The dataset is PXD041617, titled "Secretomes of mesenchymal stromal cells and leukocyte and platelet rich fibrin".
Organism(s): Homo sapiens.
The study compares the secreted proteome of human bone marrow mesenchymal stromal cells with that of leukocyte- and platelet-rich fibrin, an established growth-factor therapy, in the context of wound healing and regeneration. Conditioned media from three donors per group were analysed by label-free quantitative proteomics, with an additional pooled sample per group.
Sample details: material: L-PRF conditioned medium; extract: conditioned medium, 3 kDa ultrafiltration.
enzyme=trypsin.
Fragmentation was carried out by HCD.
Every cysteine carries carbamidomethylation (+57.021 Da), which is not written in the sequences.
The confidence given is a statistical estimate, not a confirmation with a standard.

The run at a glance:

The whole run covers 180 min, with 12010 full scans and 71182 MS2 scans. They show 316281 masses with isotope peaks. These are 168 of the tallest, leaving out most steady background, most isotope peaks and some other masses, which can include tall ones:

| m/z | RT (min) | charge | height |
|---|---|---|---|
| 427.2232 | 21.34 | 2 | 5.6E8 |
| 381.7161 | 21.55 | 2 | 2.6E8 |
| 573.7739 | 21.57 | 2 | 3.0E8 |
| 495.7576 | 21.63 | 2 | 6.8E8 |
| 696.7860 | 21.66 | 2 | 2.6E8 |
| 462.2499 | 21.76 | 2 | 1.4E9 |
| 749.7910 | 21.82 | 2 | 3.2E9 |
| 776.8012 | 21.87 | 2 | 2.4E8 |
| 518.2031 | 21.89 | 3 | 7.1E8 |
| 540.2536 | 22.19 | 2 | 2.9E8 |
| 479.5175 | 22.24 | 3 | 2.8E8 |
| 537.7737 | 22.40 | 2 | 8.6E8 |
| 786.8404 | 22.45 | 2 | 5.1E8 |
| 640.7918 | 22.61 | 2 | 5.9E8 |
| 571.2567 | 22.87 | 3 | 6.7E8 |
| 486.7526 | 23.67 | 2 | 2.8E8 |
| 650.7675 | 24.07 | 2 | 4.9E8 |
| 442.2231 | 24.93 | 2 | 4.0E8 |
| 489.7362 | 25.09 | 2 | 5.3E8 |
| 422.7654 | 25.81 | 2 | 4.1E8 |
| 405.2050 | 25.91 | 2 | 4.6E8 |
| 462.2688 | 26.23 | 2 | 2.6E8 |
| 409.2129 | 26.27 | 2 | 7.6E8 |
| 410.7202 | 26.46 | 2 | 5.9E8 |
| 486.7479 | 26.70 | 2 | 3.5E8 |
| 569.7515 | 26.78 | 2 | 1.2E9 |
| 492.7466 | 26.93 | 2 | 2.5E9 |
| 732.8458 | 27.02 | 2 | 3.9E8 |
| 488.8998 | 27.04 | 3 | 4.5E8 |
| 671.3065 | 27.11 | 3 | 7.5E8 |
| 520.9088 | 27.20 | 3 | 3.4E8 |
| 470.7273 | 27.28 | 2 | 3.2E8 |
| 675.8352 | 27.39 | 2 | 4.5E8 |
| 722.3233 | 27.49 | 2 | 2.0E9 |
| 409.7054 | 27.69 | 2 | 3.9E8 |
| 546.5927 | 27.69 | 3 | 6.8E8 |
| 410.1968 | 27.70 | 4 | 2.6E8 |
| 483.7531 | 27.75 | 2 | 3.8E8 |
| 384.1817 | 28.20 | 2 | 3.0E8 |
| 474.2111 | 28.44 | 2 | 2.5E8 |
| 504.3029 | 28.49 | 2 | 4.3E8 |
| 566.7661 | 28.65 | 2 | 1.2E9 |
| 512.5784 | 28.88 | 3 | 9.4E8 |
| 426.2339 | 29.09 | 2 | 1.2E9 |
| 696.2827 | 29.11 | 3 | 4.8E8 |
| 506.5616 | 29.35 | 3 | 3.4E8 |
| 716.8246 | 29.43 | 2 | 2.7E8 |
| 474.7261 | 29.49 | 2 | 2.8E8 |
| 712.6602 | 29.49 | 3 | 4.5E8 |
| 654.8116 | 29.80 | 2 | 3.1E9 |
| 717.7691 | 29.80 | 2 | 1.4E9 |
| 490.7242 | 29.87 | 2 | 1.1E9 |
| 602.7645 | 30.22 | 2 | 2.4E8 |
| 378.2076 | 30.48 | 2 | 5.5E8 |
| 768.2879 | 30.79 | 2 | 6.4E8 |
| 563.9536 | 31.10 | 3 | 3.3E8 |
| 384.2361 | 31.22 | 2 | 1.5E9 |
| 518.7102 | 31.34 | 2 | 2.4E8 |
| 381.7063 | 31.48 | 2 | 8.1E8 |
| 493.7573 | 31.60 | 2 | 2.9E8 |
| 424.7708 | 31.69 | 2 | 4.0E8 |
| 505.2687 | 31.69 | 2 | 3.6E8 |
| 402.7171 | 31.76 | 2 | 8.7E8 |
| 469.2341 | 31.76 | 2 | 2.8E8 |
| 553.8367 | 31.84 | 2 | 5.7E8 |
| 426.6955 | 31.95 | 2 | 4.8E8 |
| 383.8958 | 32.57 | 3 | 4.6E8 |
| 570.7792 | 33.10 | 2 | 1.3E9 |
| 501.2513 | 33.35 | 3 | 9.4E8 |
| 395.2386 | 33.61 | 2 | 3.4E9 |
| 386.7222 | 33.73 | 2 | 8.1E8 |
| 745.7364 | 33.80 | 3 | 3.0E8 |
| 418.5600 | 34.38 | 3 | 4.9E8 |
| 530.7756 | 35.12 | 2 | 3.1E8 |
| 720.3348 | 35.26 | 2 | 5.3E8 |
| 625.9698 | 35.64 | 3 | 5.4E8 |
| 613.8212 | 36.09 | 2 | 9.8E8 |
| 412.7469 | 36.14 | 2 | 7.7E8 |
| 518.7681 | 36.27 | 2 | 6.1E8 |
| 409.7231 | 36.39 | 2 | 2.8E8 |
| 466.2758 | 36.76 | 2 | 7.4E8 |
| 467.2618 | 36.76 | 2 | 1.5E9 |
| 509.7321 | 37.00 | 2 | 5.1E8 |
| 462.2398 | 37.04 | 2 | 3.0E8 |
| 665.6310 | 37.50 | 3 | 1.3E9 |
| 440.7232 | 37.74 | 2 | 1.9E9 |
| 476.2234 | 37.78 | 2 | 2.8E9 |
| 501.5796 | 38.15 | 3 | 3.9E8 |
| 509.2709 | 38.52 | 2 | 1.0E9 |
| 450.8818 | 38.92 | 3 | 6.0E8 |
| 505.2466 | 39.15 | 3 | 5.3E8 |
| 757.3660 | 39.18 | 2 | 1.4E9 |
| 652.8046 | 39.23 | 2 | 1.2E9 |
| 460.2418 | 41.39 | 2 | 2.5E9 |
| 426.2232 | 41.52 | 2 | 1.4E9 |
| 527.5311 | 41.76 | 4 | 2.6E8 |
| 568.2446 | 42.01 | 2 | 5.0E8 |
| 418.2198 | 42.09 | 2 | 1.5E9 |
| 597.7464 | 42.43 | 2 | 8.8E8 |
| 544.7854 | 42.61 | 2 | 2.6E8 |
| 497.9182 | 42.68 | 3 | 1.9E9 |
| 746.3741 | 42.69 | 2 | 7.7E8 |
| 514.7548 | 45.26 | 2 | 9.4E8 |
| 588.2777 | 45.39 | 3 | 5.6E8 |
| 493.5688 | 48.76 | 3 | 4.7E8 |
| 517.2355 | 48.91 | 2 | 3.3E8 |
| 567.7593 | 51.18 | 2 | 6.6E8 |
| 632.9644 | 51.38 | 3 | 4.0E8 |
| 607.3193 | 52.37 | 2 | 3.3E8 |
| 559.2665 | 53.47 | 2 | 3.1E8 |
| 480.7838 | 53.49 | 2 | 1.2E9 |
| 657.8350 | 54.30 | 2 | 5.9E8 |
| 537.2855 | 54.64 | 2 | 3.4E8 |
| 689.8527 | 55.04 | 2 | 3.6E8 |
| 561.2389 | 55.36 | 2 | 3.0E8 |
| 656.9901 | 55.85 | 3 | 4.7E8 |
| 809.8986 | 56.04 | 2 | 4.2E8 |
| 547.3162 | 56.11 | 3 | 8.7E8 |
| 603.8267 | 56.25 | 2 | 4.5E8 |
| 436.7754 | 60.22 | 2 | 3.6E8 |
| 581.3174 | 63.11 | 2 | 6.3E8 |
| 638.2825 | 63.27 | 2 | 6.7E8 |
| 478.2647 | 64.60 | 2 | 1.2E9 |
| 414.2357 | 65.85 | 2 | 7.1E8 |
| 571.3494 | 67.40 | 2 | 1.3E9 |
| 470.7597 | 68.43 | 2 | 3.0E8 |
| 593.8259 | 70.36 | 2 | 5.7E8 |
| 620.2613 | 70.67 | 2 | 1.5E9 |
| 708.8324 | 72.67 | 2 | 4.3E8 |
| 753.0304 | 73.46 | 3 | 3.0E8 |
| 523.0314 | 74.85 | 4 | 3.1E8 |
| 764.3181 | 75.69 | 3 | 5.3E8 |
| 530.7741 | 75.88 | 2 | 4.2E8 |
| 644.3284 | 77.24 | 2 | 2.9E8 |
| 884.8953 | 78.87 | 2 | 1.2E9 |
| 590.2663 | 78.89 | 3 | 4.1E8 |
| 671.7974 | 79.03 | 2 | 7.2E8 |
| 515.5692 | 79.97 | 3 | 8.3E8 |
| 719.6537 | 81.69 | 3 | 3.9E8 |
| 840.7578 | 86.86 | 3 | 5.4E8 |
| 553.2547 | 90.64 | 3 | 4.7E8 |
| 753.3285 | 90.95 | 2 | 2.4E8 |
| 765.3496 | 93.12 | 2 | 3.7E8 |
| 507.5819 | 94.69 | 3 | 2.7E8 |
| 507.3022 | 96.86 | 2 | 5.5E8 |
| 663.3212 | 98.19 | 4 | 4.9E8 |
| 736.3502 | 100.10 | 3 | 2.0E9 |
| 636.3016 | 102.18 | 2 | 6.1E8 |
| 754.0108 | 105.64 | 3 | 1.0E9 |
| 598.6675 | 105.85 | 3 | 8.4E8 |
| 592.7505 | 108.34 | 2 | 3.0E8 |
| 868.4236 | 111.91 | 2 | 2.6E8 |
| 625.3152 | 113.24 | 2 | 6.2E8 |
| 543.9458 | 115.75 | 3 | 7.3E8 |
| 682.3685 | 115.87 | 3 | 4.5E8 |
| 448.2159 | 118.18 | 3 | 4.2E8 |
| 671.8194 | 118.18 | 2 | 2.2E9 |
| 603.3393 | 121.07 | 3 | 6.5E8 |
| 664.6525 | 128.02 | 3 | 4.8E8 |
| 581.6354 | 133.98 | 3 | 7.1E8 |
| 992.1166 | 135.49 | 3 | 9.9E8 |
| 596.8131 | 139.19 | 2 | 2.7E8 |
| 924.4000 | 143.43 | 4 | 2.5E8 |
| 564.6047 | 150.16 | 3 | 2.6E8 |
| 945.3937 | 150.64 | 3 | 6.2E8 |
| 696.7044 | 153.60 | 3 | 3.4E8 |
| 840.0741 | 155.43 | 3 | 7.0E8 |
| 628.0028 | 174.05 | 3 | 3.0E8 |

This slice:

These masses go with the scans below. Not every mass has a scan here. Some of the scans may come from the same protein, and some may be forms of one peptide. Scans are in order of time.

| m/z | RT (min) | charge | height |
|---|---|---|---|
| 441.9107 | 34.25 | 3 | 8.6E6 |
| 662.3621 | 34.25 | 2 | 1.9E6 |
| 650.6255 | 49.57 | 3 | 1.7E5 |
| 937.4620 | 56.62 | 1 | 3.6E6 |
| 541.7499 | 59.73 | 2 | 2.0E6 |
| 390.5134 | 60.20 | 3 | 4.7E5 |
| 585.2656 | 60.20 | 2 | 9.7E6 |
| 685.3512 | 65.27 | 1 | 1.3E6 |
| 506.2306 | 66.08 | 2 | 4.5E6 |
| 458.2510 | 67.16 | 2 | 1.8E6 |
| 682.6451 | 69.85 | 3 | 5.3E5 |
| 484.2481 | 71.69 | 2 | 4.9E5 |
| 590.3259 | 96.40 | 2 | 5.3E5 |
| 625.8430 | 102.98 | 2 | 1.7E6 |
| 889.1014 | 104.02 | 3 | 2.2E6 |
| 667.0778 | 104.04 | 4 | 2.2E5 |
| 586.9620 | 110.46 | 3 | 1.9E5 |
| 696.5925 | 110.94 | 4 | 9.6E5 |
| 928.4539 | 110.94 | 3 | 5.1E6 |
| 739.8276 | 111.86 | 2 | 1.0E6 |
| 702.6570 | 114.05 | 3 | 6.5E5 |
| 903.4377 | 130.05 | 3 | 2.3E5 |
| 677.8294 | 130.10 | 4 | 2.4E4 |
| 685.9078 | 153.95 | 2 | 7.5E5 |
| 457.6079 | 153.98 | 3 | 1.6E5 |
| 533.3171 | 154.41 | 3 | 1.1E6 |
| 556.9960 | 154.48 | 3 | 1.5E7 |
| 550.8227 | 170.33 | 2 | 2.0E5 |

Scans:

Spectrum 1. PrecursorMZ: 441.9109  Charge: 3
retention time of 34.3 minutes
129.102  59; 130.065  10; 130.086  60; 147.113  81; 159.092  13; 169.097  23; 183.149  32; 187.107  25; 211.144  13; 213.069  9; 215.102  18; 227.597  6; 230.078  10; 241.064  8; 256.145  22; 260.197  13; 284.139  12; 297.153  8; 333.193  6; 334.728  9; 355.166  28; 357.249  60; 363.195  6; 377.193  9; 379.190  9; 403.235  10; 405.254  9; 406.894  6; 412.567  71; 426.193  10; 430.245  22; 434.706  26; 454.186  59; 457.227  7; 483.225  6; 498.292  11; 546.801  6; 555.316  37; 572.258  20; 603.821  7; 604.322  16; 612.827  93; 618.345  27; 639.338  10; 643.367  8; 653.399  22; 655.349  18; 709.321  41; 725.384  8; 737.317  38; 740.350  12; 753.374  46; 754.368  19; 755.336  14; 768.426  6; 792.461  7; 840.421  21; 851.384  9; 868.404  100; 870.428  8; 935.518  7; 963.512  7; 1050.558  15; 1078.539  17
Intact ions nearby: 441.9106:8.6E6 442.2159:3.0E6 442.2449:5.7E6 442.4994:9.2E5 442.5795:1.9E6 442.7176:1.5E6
Matched peaks: 147.113: y(1), 260.197: y(2), 357.249: y(3), 653.399: y(6), 405.254: y(7)²⁺, 498.292: y(8)²⁺, 555.316: y(9)²⁺, 612.827: y(10)²⁺, 215.102: b(2), 129.102: y(1)-H2O, 130.086: y(1)-NH3, 546.801: y(9)-NH3²⁺, 603.821: y(10)-H2O²⁺, 187.107: a(2), 297.153: PAQ internal, 457.227: NWR internal, 572.258: DNWR internal, 159.092: Imm-W
Top candidate: VDNWRPAQPLK
Probability: 99%
Also possible: nothing close

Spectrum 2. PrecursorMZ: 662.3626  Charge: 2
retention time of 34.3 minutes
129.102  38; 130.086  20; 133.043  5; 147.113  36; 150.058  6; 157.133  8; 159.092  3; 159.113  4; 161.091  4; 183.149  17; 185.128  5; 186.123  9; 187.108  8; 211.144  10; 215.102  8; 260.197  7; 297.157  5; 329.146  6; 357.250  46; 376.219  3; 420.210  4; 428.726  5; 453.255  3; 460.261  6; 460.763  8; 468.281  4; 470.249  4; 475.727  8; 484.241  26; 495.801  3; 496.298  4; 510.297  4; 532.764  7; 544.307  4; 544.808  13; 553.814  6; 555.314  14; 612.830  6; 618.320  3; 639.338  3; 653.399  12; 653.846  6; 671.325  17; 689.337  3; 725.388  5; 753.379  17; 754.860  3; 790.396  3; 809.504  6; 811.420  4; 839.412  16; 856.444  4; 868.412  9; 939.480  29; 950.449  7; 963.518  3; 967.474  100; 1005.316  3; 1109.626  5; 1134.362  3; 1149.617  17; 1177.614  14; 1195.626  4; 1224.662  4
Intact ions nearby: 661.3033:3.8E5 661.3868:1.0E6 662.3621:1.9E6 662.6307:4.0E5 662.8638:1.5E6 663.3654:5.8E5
Same neutral mass as scan 1, in a different charge state and at about the same time. Recurring here: that scan's b(2), y(1), y(2), y(3), y(6), y(9)²⁺ and y(10)²⁺.
Matched peaks: 147.113: y(1), 260.197: y(2), 357.250: y(3), 653.399: y(6), 809.504: y(7), 1109.626: y(9), 555.314: y(9)²⁺, 1224.662: y(10), 612.830: y(10)²⁺, 215.102: b(2), 329.146: b(3), 671.325: b(5), 839.412: b(7), 420.210: b(7)²⁺, 967.474: b(8), 484.241: b(8)²⁺, 532.764: b(9)²⁺, 1177.614: b(10), 129.102: y(1)-H2O, 130.086: y(1)-NH3, 468.281: y(4)-NH3, 950.449: b(8)-NH3, 475.727: b(8)-NH3²⁺, 187.108: a(2), 811.420: a(7), 939.480: a(8), 1149.617: a(10), 653.846: precursor-NH3²⁺, 183.149: PL-CO internal, 211.144: PL internal, 297.157: PAQ internal, 453.255: RPAQ internal, 159.092: Imm-W
Top candidate: VDNWRPAQPLK
Probability: 99%
Also possible: nothing close

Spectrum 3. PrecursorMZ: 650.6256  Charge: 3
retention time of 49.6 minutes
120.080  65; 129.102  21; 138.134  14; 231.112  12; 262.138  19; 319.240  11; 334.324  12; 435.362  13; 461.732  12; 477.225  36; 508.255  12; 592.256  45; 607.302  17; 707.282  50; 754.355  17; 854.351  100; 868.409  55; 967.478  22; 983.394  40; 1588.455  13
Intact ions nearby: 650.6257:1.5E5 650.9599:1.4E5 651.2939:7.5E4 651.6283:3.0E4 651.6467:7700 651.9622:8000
Matched peaks: 262.138: y(2), 477.225: y(4), 592.256: y(5), 707.282: y(6), 854.351: y(7), 983.394: y(8), 607.302: b(6), 754.355: b(7), 868.409: b(8), 967.478: b(9), 129.102: y(1)-H2O, 120.080: Imm-F
Top candidate: LNNGHAFNVEFDDSQDK
Probability: 99%
Also possible: nothing close

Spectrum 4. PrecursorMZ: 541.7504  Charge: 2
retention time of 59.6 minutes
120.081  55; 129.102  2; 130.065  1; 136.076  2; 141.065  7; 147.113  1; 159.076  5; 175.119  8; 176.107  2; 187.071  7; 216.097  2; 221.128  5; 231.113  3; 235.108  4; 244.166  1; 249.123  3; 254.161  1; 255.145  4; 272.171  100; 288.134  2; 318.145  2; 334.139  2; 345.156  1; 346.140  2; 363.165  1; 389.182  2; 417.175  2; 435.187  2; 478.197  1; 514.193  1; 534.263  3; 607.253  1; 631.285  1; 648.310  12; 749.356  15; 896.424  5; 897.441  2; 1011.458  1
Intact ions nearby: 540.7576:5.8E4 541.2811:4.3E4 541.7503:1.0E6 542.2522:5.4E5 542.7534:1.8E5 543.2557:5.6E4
Matched peaks: 175.119: y(1), 272.171: y(2), 534.263: y(4), 648.310: y(5), 749.356: y(6), 896.424: y(7), 1011.458: y(8), 187.071: b(2), 334.139: b(3), 435.187: b(4), 254.161: y(2)-H2O, 255.145: y(2)-NH3, 631.285: y(5)-NH3, 417.175: b(4)-H2O, 159.076: a(2), 216.097: TN internal, 221.128: FT-CO internal, 231.113: FT-H2O internal, 249.123: FT internal, 345.156: FTN-H2O internal, 363.165: FTN internal, 120.081: Imm-F
Top candidate: ADFTNFDPR
Probability: 99%
Also possible: nothing close

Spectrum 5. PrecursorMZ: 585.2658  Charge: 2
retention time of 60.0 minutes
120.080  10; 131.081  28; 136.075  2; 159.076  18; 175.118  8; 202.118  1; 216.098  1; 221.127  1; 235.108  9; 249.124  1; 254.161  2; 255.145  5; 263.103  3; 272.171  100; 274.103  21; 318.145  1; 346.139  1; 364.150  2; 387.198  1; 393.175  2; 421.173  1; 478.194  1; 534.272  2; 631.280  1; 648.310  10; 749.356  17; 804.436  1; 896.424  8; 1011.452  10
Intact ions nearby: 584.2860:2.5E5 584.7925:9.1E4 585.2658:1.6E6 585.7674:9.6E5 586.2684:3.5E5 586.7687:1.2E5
Compared with scan 4, this peptide measures about 87.03 Da heavier. Shared peaks include scan 4's y(1), y(2), y(4), y(5), y(6), y(7) and y(8). Moved by the same mass: that scan's b(2) to 274.103 (b(3) here), b(3) to 421.173 (b(4) here).
Matched peaks: 175.118: y(1), 272.171: y(2), 387.198: y(3), 534.272: y(4), 648.310: y(5), 749.356: y(6), 896.424: y(7), 1011.452: y(8), 159.076: b(2), 274.103: b(3), 421.173: b(4), 254.161: y(2)-H2O, 255.145: y(2)-NH3, 631.280: y(5)-NH3, 131.081: a(2), 393.175: a(4), 216.098: TN internal, 221.127: FT-CO internal, 235.108: DF-CO internal, 249.124: FT internal, 263.103: DF internal, 346.139: DFT-H2O internal, 364.150: DFT internal, 478.194: DFTN internal, 120.080: Imm-F
Top candidate: SADFTNFDPR
Probability: 99%
Also possible: nothing close

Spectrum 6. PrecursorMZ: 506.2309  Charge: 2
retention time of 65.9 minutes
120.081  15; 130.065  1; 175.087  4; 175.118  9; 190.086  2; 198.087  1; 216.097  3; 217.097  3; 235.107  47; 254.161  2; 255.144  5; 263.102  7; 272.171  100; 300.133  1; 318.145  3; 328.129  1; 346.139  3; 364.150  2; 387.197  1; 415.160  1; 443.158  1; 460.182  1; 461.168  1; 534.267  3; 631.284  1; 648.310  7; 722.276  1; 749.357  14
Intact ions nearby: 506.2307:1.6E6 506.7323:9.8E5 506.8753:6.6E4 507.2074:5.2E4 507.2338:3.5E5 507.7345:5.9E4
Relative to scan 4, the neutral mass is about 71.04 Da lighter. The peaks in common include that scan's y(1), y(2), y(4), y(5) and y(6). Moved by the same mass: that scan's b(3) to 263.102 (b(2) here), b(4) to 364.150 (b(3) here).
Matched peaks: 175.118: y(1), 272.171: y(2), 387.197: y(3), 534.267: y(4), 648.310: y(5), 749.357: y(6), 263.102: b(2), 364.150: b(3), 254.161: y(2)-H2O, 255.144: y(2)-NH3, 631.284: y(5)-NH3, 346.139: b(3)-H2O, 460.182: b(4)-H2O, 461.168: b(4)-NH3, 722.276: b(6)-H2O, 235.107: a(2), 198.087: TN-H2O internal, 216.097: TN internal, 120.081: Imm-F
Top candidate: DFTNFDPR
Probability: 99%
Also possible: nothing close

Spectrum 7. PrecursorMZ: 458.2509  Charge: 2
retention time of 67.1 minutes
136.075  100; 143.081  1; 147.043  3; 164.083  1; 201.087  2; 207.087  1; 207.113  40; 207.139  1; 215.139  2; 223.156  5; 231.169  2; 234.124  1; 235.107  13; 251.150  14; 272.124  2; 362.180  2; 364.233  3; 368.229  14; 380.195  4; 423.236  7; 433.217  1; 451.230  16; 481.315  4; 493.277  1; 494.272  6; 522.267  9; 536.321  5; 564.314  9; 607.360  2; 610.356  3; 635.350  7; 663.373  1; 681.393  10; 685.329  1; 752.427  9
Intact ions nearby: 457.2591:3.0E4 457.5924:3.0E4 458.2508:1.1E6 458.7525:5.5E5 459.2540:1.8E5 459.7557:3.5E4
Matched peaks: 231.169: y(2), 368.229: y(3), 481.315: y(4), 610.356: y(5), 681.393: y(6), 752.427: y(7), 235.107: b(2), 685.329: b(6), 207.113: a(2), 143.081: AA internal, 201.087: AE internal, 223.156: LH-CO internal, 251.150: LH internal, 272.124: AAE internal, 362.180: ELH-H2O internal, 364.233: LHL internal, 380.195: ELH internal, 451.230: AELH internal, 493.277: ELHL internal, 136.075: Imm-Y
Top candidate: YAAELHLV
Probability: 99%
Also possible: nothing close

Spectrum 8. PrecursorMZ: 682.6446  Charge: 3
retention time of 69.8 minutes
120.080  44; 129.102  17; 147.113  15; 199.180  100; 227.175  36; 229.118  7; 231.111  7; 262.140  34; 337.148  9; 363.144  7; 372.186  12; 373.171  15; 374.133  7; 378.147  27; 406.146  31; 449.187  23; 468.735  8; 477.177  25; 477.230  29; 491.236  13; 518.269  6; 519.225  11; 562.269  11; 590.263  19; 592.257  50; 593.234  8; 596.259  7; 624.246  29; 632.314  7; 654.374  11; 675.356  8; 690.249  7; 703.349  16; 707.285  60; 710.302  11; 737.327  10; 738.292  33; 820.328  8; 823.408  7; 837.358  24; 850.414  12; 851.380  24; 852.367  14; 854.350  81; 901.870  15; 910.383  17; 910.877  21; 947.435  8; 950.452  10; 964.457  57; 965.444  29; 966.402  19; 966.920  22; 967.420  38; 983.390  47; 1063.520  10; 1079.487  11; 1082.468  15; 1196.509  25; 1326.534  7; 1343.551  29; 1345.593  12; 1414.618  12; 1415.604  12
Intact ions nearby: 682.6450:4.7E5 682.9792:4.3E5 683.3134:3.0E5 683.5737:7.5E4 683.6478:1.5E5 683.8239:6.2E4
Matched peaks: 147.113: y(1), 262.140: y(2), 477.230: y(4), 592.257: y(5), 707.285: y(6), 854.350: y(7), 983.390: y(8), 1082.468: y(9), 1196.509: y(10), 1343.551: y(11), 1414.618: y(12), 910.383: y(16)²⁺, 966.920: y(17)²⁺, 227.175: b(2), 632.314: b(6), 703.349: b(7), 850.414: b(8), 964.457: b(9), 1063.520: b(10), 129.102: y(1)-H2O, 372.186: y(3)-H2O, 373.171: y(3)-NH3, 690.249: y(6)-NH3, 1326.534: y(11)-NH3, 901.870: y(16)-NH3²⁺, 947.435: b(9)-NH3, 199.180: a(2), 675.356: a(7), 229.118: VE internal, 406.146: N(-17.03)NGH internal, 120.080: Imm-F, 910.877: y(16)²⁺ M+1, 967.420: y(17)²⁺ M+1
Top candidate: ILN(-17.03)NGHAFNVEFDDSQDK
Probability: 35%
Also possible: ILNN(-17.03)GHAFNVEFDDSQDK, 35%
Localization is not certain.

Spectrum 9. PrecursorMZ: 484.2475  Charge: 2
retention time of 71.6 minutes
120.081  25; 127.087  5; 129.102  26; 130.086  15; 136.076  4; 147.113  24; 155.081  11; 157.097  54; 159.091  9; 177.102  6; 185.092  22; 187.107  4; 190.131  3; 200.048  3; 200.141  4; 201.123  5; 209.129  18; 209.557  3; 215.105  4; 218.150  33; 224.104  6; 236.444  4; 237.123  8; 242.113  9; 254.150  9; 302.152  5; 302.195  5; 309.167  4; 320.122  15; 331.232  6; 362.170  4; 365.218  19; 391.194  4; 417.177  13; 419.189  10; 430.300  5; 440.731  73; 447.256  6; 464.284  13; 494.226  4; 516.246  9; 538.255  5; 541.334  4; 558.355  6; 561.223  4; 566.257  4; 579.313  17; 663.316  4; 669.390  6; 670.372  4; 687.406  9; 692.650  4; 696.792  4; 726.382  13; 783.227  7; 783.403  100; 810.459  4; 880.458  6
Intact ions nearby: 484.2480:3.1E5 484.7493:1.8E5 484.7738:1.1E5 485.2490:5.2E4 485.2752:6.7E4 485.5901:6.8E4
Matched peaks: 147.113: y(1), 218.150: y(2), 365.218: y(3), 464.284: y(4), 579.313: y(5), 726.382: y(6), 783.403: y(7), 880.458: y(8), 440.731: y(8)²⁺, 185.092: b(2), 242.113: b(3), 129.102: y(1)-H2O, 130.086: y(1)-NH3, 200.141: y(2)-H2O, 201.123: y(2)-NH3, 447.256: y(4)-NH3, 224.104: b(3)-H2O, 157.097: a(2), 127.087: PG-CO internal, 155.081: PG internal, 302.152: PGF internal, 320.122: GFD internal, 362.170: FDV internal, 417.177: PGFD internal, 419.189: GFDV internal, 516.246: PGFDV internal, 663.316: PGFDVF internal, 120.081: Imm-F
Top candidate: SPGFDVFAK
Probability: 99%
Also possible: nothing close

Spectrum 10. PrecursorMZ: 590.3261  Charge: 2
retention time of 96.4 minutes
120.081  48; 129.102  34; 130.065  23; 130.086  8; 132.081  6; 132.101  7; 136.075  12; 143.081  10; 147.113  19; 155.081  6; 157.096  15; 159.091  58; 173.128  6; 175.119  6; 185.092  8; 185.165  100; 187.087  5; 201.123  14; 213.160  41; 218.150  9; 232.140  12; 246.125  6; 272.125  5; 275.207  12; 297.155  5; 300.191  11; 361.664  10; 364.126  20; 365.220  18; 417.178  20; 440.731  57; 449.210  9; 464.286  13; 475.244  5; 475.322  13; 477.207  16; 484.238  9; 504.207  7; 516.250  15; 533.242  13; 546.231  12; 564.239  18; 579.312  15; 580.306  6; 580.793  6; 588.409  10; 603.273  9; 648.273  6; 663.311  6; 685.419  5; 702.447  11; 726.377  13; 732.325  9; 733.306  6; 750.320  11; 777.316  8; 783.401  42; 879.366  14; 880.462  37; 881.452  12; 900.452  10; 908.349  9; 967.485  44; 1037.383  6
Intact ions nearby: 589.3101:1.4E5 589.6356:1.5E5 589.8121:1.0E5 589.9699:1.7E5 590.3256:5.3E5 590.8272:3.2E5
Against scan 9, the neutral mass is about 212.16 Da heavier. The peaks in common include that scan's y(2), y(3), y(4), y(5), y(6), y(7), y(8) and y(8)²⁺.
Matched peaks: 147.113: y(1), 218.150: y(2), 365.220: y(3), 464.286: y(4), 579.312: y(5), 726.377: y(6), 783.401: y(7), 880.462: y(8), 440.731: y(8)²⁺, 967.485: y(9), 213.160: b(2), 300.191: b(3), 129.102: y(1)-H2O, 130.086: y(1)-NH3, 201.123: y(2)-NH3, 475.244: y(9)-H2O²⁺, 185.165: a(2), 155.081: PG internal, 157.096: SP-CO internal, 185.092: SP internal, 417.178: PGFD internal, 663.311: PGFDVF internal, 120.081: Imm-F
Top candidate: VISPGFDVFAK
Probability: 99%
Also possible: nothing close

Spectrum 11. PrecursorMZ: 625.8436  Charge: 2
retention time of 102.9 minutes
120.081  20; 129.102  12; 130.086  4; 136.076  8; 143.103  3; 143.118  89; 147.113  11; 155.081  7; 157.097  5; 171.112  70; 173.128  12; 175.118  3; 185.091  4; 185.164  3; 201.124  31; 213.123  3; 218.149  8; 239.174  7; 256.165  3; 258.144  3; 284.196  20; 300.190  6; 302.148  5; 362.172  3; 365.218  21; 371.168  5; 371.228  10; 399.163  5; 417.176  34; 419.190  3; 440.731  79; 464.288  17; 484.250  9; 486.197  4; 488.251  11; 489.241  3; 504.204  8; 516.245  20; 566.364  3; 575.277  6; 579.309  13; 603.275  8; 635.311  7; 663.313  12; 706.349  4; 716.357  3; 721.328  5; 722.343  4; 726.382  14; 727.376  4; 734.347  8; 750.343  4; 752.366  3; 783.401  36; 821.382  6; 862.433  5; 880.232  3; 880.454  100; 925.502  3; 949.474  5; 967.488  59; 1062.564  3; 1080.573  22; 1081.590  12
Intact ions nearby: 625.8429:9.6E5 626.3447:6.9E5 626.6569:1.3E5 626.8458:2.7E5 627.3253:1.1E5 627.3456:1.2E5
Relative to scan 10, the neutral mass is about 71.04 Da heavier. Recurring here: that scan's y(3), y(4), y(5), y(6), y(7), y(8), y(8)²⁺ and y(9). Moved by the same mass: that scan's b(2) to 284.196 (b(3) here), b(3) to 371.228 (b(4) here).
Matched peaks: 147.113: y(1), 218.149: y(2), 365.218: y(3), 464.288: y(4), 579.309: y(5), 726.382: y(6), 783.401: y(7), 880.454: y(8), 440.731: y(8)²⁺, 967.488: y(9), 484.250: y(9)²⁺, 1080.573: y(10), 171.112: b(2), 284.196: b(3), 371.228: b(4), 129.102: y(1)-H2O, 130.086: y(1)-NH3, 201.124: y(2)-NH3, 949.474: y(9)-H2O, 1062.564: y(10)-H2O, 143.118: a(2), 155.081: PG internal, 157.097: SP-CO internal, 185.091: SP internal, 300.190: VIS internal, 302.148: PGF internal, 362.172: FDV internal, 417.176: PGFD internal, 419.190: GFDV internal, 516.245: PGFDV internal, 663.313: PGFDVF internal, 120.081: Imm-F
Top candidate: AVISPGFDVFAK
Probability: 99%
Also possible: nothing close

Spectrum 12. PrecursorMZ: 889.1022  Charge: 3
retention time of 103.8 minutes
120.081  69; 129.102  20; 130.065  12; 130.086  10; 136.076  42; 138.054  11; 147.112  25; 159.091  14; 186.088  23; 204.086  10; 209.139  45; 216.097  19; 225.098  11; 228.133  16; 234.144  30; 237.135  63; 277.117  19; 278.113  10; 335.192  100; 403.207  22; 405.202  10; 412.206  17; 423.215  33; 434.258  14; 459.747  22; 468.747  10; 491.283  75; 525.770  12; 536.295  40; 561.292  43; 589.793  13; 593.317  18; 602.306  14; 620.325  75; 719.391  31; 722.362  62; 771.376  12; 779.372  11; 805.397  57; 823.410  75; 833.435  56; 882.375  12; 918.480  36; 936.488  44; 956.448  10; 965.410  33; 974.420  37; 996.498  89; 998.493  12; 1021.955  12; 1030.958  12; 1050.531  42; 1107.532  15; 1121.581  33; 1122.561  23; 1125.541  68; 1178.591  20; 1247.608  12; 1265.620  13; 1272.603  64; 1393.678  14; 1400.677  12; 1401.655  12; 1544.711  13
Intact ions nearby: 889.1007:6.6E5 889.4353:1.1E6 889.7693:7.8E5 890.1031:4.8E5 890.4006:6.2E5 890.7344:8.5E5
Matched peaks: 147.112: y(1), 234.144: y(2), 335.192: y(3), 434.258: y(4), 491.283: y(5), 620.325: y(6), 719.391: y(7), 833.435: y(8), 996.498: y(9), 1125.541: y(10), 1272.603: y(11), 1400.677: y(12), 1544.711: y(14), 237.135: b(2), 423.215: b(3), 536.295: b(4), 593.317: b(5), 722.362: b(6), 823.410: b(7), 412.206: b(7)²⁺, 936.488: b(8), 468.747: b(8)²⁺, 1050.531: b(9), 525.770: b(9)²⁺, 1121.581: b(10), 561.292: b(10)²⁺, 1178.591: b(11), 589.793: b(11)²⁺, 1265.620: b(12), 1393.678: b(13), 129.102: y(1)-H2O, 130.086: y(1)-NH3, 602.306: y(6)-H2O, 1107.532: y(10)-H2O, 405.202: b(3)-H2O, 805.397: b(7)-H2O, 403.207: b(7)-H2O²⁺, 918.480: b(8)-H2O, 459.747: b(8)-H2O²⁺, 1247.608: b(12)-H2O, 209.139: a(2), 186.088: NA internal, 216.097: SQ internal, 228.133: IN internal, 277.117: FE internal, 278.113: YN internal, 120.081: Imm-F, 136.076: Imm-Y, 159.091: Imm-W
Top candidate: HVWLGETINAGSQFEYNVEGVTSK
Probability: 99%
Also possible: nothing close

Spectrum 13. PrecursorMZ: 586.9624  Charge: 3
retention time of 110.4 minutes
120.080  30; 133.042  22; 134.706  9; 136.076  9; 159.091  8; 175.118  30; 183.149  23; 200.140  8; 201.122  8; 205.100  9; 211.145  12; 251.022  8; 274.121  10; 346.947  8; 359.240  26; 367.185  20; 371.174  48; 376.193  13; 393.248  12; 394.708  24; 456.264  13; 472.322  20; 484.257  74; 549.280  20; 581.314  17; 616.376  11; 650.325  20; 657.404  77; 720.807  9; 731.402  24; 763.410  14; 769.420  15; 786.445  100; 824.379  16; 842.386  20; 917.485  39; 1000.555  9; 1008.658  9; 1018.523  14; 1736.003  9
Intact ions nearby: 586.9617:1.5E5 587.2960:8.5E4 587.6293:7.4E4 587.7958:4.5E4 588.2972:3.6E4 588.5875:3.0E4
Matched peaks: 175.118: y(1), 359.240: y(3), 472.322: y(4), 657.404: y(6), 786.445: y(7), 917.485: y(8), 1018.523: y(9), 211.145: b(2), 371.174: b(3), 484.257: b(4), 581.314: b(5), 842.386: b(7), 769.420: y(7)-NH3, 824.379: b(7)-H2O, 183.149: a(2), 456.264: a(4), 274.121: IC internal, 133.042: Imm-C(cam)
Top candidate: PICLPCTMEANLALR
Probability: 99%
Also possible: nothing close

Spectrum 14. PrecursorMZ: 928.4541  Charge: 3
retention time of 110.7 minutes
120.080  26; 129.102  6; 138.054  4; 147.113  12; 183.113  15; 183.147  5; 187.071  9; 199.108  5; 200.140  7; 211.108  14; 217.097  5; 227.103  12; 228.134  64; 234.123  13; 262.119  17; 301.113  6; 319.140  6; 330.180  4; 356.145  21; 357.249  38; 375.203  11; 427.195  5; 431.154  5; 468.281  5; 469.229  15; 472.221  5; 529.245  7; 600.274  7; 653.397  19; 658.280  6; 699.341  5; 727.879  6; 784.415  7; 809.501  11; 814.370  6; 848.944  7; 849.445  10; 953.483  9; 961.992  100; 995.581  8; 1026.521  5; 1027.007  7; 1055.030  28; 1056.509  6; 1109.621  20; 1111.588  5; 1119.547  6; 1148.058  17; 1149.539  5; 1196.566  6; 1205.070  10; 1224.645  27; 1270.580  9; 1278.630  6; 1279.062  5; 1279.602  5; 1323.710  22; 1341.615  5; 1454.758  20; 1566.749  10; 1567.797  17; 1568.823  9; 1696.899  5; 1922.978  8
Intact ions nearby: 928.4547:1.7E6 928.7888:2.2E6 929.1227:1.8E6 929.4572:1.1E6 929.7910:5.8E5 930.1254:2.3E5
Against scan 1, this peptide measures about 1459.63 Da heavier. The peaks in common include scan 1's y(1), y(3) and y(6).
Matched peaks: 147.113: y(1), 357.249: y(3), 653.397: y(6), 809.501: y(7), 995.581: y(8), 1109.621: y(9), 1224.645: y(10), 1323.710: y(11), 1454.758: y(12), 727.879: y(12)²⁺, 784.415: y(13)²⁺, 1696.899: y(14), 848.944: y(14)²⁺, 1922.978: y(16), 961.992: y(16)²⁺, 1026.521: y(17)²⁺, 1055.030: y(18)²⁺, 1119.547: y(19)²⁺, 1148.058: y(20)²⁺, 1205.070: y(21)²⁺, 228.134: b(2), 375.203: b(3), 129.102: y(1)-H2O, 468.281: y(4)-NH3, 953.483: y(16)-NH3²⁺, 1196.566: y(21)-NH3²⁺, 211.108: b(2)-NH3, 472.221: b(4)-NH3, 529.245: b(5)-NH3, 658.280: b(6)-NH3, 200.140: a(2), 187.071: GE internal, 199.108: EP-CO internal, 227.103: EP internal, 234.123: NF-CO internal, 262.119: NF internal, 301.113: NGE internal, 319.140: FNG internal, 356.145: EPE internal, 469.229: PEEL internal, 600.274: PEELM internal, 699.341: PEELMV internal, 120.080: Imm-F, 849.445: y(14)²⁺ M+1
Top candidate: LNFNGEGEPEELMVDNWRPAQPLK
Probability: 99%
Also possible: nothing close

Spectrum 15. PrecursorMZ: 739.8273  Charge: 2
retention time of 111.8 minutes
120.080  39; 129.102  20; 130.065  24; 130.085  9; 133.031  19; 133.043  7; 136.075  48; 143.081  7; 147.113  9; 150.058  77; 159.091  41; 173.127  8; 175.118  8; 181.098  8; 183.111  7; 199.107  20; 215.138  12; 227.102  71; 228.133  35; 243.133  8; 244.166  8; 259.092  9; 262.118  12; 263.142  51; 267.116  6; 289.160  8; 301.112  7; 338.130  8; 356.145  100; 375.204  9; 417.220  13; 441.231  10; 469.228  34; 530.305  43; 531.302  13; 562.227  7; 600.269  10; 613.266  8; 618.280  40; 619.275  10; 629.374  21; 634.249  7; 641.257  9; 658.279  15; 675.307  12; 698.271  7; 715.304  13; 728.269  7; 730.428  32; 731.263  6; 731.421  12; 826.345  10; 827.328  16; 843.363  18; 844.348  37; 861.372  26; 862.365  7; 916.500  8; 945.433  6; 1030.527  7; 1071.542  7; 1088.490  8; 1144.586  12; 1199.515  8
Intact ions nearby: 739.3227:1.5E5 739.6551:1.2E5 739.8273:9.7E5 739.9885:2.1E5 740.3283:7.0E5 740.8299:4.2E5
Relative to scan 14, this peptide measures about 1304.70 Da lighter. Recurring here: that scan's b(2) and b(3). Moved by the same mass: that scan's y(12) to 150.058 (y(1) here), y(16) to 618.280 (y(5) here).
Matched peaks: 150.058: y(1), 263.142: y(2), 618.280: y(5), 228.133: b(2), 375.204: b(3), 675.307: b(6), 861.372: b(8), 600.269: y(5)-H2O, 658.279: b(6)-NH3, 715.304: b(7)-NH3, 843.363: b(8)-H2O, 844.348: b(8)-NH3, 301.112: NGE internal, 356.145: EPE internal, 469.228: PEEL internal, 120.080: Imm-F
Top candidate: LNFNGEGEPEELM
Probability: 99%
Also possible: nothing close

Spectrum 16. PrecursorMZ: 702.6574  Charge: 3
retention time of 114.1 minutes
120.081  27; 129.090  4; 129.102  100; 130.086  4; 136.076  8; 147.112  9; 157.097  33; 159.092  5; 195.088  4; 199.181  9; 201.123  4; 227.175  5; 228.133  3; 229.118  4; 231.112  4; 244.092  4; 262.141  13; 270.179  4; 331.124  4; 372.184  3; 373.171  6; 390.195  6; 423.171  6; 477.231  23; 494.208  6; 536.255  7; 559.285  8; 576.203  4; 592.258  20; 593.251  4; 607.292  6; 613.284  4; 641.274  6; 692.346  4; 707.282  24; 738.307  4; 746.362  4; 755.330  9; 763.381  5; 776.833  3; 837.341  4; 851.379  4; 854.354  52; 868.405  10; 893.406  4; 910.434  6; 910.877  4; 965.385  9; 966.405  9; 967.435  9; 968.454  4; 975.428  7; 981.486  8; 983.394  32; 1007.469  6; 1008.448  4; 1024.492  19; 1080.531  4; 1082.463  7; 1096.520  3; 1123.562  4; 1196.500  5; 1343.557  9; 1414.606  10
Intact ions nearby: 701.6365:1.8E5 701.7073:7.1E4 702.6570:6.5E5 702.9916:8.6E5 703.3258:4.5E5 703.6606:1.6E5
Relative to scan 3, this peptide measures about 156.10 Da heavier. The peaks in common include that scan's y(2), y(4), y(5), y(6), y(7) and y(8). Moved by the same mass: that scan's b(6) to 763.381 (b(7) here), b(8) to 1024.492 (b(9) here), b(9) to 1123.562 (b(10) here).
Matched peaks: 147.112: y(1), 262.141: y(2), 390.195: y(3), 477.231: y(4), 592.258: y(5), 707.282: y(6), 854.354: y(7), 983.394: y(8), 1082.463: y(9), 1196.500: y(10), 1343.557: y(11), 1414.606: y(12), 975.428: y(17)²⁺, 157.097: b(1), 270.179: b(2), 692.346: b(6), 763.381: b(7), 1024.492: b(9), 1123.562: b(10), 130.086: y(1)-NH3, 372.184: y(3)-H2O, 373.171: y(3)-NH3, 965.385: y(8)-H2O, 746.362: b(7)-NH3, 1007.469: b(9)-NH3, 129.102: a(1), 195.088: GH internal, 201.123: VE-CO internal, 228.133: LN internal, 229.118: VE internal, 244.092: QD internal, 331.124: DSQ internal, 423.171: NNGH internal, 120.081: Imm-F
Top candidate: (+43.01)-ILNNGHAFNVEFDDSQDK
Probability: 85%
Also possible: nothing close

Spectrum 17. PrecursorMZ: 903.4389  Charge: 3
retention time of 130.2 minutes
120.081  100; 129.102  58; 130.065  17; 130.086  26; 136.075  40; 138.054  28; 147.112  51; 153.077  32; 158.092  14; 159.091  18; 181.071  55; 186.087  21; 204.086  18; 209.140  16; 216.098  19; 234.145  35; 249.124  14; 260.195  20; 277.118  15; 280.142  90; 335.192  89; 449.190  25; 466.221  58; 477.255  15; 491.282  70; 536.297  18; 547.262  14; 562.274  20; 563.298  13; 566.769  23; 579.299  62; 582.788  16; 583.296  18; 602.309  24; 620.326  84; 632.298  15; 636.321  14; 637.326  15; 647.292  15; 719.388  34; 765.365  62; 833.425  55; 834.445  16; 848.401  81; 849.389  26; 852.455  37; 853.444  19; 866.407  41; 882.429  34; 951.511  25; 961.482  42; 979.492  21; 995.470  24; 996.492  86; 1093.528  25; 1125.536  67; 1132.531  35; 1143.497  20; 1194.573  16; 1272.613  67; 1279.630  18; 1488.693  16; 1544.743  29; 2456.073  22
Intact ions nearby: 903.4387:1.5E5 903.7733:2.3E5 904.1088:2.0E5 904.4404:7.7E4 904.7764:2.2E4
Relative to scan 12, the neutral mass is about 43.01 Da heavier. The peaks in common include that scan's y(5), y(6), y(7), y(8), y(9), y(10), y(11) and y(14). Moved by the same mass: that scan's b(2) to 280.142, b(3) to 466.221, b(4) to 579.299, b(5) to 636.321, b(6) to 765.365.
Matched peaks: 147.112: y(1), 234.145: y(2), 335.192: y(3), 491.282: y(5), 620.326: y(6), 719.388: y(7), 833.425: y(8), 996.492: y(9), 1125.536: y(10), 1272.613: y(11), 1544.743: y(14), 181.071: b(1), 280.142: b(2), 466.221: b(3), 579.299: b(4), 636.321: b(5), 765.365: b(6), 866.407: b(7), 979.492: b(8), 1093.528: b(9), 582.788: b(10)²⁺, 995.470: b(17)²⁺, 129.102: y(1)-H2O, 130.086: y(1)-NH3, 159.091: y(3)-H2O²⁺, 602.309: y(6)-H2O, 848.401: b(7)-H2O, 961.482: b(8)-H2O, 153.077: a(1), 158.092: NA-CO internal, 186.087: NA internal, 216.098: SQ internal, 249.124: FE-CO internal, 277.118: FE internal, 120.081: Imm-F, 136.075: Imm-Y
Top candidate: (+43.01)-HVWLGETINAGSQFEYNVEGVTSK
Probability: 90%
Also possible: nothing close

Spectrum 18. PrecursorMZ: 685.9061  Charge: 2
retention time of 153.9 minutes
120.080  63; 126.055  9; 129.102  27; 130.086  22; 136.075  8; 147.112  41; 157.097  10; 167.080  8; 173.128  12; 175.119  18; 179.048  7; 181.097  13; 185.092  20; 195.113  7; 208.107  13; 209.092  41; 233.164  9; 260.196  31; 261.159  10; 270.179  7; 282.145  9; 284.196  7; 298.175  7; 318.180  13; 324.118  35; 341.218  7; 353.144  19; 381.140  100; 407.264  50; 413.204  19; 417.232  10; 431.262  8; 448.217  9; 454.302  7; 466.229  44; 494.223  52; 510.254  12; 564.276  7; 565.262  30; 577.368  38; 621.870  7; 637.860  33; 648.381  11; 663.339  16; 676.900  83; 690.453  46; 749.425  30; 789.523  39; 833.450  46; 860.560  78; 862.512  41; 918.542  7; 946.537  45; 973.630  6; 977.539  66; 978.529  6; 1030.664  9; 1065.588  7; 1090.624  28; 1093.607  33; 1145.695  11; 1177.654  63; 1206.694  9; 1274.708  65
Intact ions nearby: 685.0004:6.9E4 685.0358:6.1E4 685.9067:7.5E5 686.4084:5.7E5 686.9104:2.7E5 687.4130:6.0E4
Matched peaks: 147.112: y(1), 260.196: y(2), 407.264: y(3), 577.368: y(5), 690.453: y(6), 789.523: y(7), 860.560: y(8), 973.630: y(9), 1030.664: y(10), 1145.695: y(11), 621.870: y(12)²⁺, 129.102: y(1)-H2O, 130.086: y(1)-NH3, 208.107: b(2)-H2O, 209.092: b(2)-NH3, 324.118: b(3)-NH3, 381.140: b(4)-NH3, 494.223: b(5)-NH3, 564.276: b(6)-H2O, 565.262: b(6)-NH3, 663.339: b(7)-H2O, 833.450: b(9)-H2O, 946.537: b(10)-H2O, 1093.607: b(11)-H2O, 1206.694: b(12)-H2O, 676.900: precursor-H2O²⁺, 233.164: IF-CO internal, 261.159: IF internal, 270.179: VLG internal, 284.196: LAV internal, 318.180: GIF internal, 341.218: GLAV internal, 431.262: LGIF internal, 120.080: Imm-F
Top candidate: QPDGLAVLGIFLK
Probability: 99%
Also possible: nothing close

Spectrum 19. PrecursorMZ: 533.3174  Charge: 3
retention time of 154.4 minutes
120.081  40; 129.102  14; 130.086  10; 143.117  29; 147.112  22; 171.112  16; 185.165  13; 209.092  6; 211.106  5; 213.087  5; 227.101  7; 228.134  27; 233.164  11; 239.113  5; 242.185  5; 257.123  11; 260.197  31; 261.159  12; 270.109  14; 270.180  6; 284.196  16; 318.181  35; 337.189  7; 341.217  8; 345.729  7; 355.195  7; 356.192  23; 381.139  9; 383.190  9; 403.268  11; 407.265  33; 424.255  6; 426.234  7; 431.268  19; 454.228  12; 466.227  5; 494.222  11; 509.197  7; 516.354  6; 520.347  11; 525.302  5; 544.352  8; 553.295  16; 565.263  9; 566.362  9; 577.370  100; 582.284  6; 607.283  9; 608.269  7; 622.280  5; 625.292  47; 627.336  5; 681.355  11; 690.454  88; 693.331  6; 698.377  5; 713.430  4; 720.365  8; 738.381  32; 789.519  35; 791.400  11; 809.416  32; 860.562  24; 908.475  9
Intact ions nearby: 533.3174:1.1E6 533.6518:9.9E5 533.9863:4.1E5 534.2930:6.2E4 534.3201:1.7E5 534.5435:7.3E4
Against scan 18, the neutral mass is about 227.13 Da heavier. Recurring here: scan 18's y(1), y(2), y(3), y(5), y(6), y(7) and y(8).
Matched peaks: 147.112: y(1), 260.197: y(2), 407.265: y(3), 520.347: y(4), 577.370: y(5), 690.454: y(6), 345.729: y(6)²⁺, 789.519: y(7), 860.562: y(8), 228.134: b(2), 356.192: b(3), 625.292: b(6), 738.381: b(7), 809.416: b(8), 908.475: b(9), 129.102: y(1)-H2O, 130.086: y(1)-NH3, 242.185: y(2)-H2O, 211.106: b(2)-NH3, 607.283: b(6)-H2O, 608.269: b(6)-NH3, 720.365: b(7)-H2O, 791.400: b(8)-H2O, 143.117: GL-CO internal, 171.112: GL internal, 213.087: PD internal, 233.164: IF-CO internal, 257.123: QQ internal, 261.159: IF internal, 270.109: PDG internal, 270.180: VLG internal, 284.196: LAV internal, 318.181: GIF internal, 341.217: GLAV internal, 383.190: PDGL internal, 431.268: LGIF internal, 454.228: PDGLA internal, 553.295: PDGLAV internal, 120.081: Imm-F
Top candidate: VQQPDGLAVLGIFLK
Probability: 99%
Also possible: nothing close

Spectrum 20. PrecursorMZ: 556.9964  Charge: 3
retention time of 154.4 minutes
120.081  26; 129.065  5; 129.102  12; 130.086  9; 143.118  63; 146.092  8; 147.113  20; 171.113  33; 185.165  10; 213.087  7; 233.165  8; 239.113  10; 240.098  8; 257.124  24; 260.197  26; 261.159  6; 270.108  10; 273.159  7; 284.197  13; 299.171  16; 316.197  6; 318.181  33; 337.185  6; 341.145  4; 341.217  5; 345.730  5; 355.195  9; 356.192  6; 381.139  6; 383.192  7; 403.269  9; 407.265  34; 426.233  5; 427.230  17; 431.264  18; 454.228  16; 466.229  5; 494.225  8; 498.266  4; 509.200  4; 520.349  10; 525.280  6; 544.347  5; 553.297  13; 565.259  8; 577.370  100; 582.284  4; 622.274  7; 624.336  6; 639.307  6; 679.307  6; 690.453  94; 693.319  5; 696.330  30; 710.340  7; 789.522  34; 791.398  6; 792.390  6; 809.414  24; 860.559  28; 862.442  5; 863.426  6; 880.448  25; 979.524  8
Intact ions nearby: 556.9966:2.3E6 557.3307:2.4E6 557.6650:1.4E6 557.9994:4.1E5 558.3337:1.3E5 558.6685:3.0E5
Relative to scan 19, the neutral mass is about 71.04 Da heavier. Shared peaks include scan 19's y(2), y(3), y(4), y(5), y(6), y(6)²⁺, y(7) and y(8). Shifted by that mass: that scan's b(2) to 299.171 (b(3) here), b(3) to 427.230 (b(4) here), b(6) to 696.330 (b(7) here), b(7) to 809.414 (b(8) here), b(8) to 880.448 (b(9) here).
Matched peaks: 147.113: y(1), 260.197: y(2), 407.265: y(3), 520.349: y(4), 577.370: y(5), 690.453: y(6), 345.730: y(6)²⁺, 789.522: y(7), 860.559: y(8), 171.113: b(2), 299.171: b(3), 427.230: b(4), 639.307: b(6), 696.330: b(7), 809.414: b(8), 880.448: b(9), 979.524: b(10), 129.102: y(1)-H2O, 130.086: y(1)-NH3, 679.307: b(7)-NH3, 791.398: b(8)-H2O, 792.390: b(8)-NH3, 862.442: b(9)-H2O, 863.426: b(9)-NH3, 143.118: a(2), 213.087: PD internal, 233.165: IF-CO internal, 257.124: QQ internal, 261.159: IF internal, 270.108: PDG internal, 284.197: LAV internal, 318.181: GIF internal, 341.145: QPD internal, 341.217: GLAV internal, 356.192: VQQ internal, 383.192: PDGL internal, 431.264: LGIF internal, 454.228: PDGLA internal, 553.297: PDGLAV internal, 120.081: Imm-F
Top candidate: AVQQPDGLAVLGIFLK
Probability: 99%
Also possible: nothing close

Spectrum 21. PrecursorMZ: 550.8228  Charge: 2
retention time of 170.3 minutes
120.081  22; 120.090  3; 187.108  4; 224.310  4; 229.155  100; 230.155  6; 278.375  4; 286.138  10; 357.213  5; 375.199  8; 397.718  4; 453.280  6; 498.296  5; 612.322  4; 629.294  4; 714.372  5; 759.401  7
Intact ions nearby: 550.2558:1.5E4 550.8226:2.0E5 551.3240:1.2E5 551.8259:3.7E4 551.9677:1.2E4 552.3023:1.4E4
Matched peaks: 229.155: y(2), 286.138: b(3), 498.296: b(5), 759.401: b(7), 375.199: LNF internal, 120.081: Imm-F
Top candidate: LGDVLNFLPL
Probability: 70%
Also possible: nothing close

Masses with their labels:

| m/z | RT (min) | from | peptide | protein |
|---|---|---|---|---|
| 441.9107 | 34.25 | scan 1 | VDNWRPAQPLK | CA2 |
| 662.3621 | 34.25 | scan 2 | VDNWRPAQPLK | CA2 |
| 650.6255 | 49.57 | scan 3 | LNNGHAFNVEFDDSQDK | CA2 |
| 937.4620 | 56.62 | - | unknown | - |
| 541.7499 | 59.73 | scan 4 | ADFTNFDPR | CA2 |
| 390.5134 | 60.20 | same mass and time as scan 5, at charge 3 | SADFTNFDPR | CA2 |
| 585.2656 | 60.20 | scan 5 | SADFTNFDPR | CA2 |
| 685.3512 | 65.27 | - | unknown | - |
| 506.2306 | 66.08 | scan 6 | DFTNFDPR | CA2 |
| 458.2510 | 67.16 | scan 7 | YAAELHLV | CA2 (or a close relative) |
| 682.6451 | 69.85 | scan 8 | ILN(-17.03)NGHAFNVEFDDSQDK (only a guess) | CA2, if the peptide is right |
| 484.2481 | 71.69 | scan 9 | SPGFDVFAK | C2 |
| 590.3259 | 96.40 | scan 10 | VISPGFDVFAK | C2 |
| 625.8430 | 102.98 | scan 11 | AVISPGFDVFAK | C2 |
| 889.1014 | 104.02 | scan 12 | HVWLGETINAGSQFEYNVEGVTSK | COL1A2 |
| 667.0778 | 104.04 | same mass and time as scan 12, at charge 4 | HVWLGETINAGSQFEYNVEGVTSK | COL1A2 |
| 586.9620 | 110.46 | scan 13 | PICLPCTMEANLALR | C2 |
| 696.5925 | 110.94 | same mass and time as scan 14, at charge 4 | LNFNGEGEPEELMVDNWRPAQPLK | CA2 |
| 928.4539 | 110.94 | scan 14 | LNFNGEGEPEELMVDNWRPAQPLK | CA2 |
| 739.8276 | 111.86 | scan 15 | LNFNGEGEPEELM | CA2 |
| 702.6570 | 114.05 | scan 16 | (+43.01)-ILNNGHAFNVEFDDSQDK | CA2 |
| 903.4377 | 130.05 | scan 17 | (+43.01)-HVWLGETINAGSQFEYNVEGVTSK | COL1A2 |
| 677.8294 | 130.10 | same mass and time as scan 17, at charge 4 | (+43.01)-HVWLGETINAGSQFEYNVEGVTSK | COL1A2 |
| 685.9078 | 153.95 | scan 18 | QPDGLAVLGIFLK | CA2 |
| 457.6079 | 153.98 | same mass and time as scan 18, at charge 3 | QPDGLAVLGIFLK | CA2 |
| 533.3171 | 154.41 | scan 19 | VQQPDGLAVLGIFLK | CA2 |
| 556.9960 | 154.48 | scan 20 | AVQQPDGLAVLGIFLK | CA2 |
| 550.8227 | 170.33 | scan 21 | LGDVLNFLPL (uncertain) | C2, if the peptide is right |

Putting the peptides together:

- Scans 1, 2, 3, 4, 5, 6, 7, 14, 15, 16, 18, 19 and 20: 12 peptides of Carbonic anhydrase 2 (CA2, P00918). These scans cover residues 59-76, 114-121, 133-148, 172-181 and 228-251 of its 260 residues. 1 of the peptides could also come from a close relative. Scan 8 may belong here too.
- Scans 9, 10, 11 and 13: 4 peptides of Complement C2 (C2, P06681). These scans cover residues 538-549 and 579-593 of its 752 residues. Scan 21 may belong here too.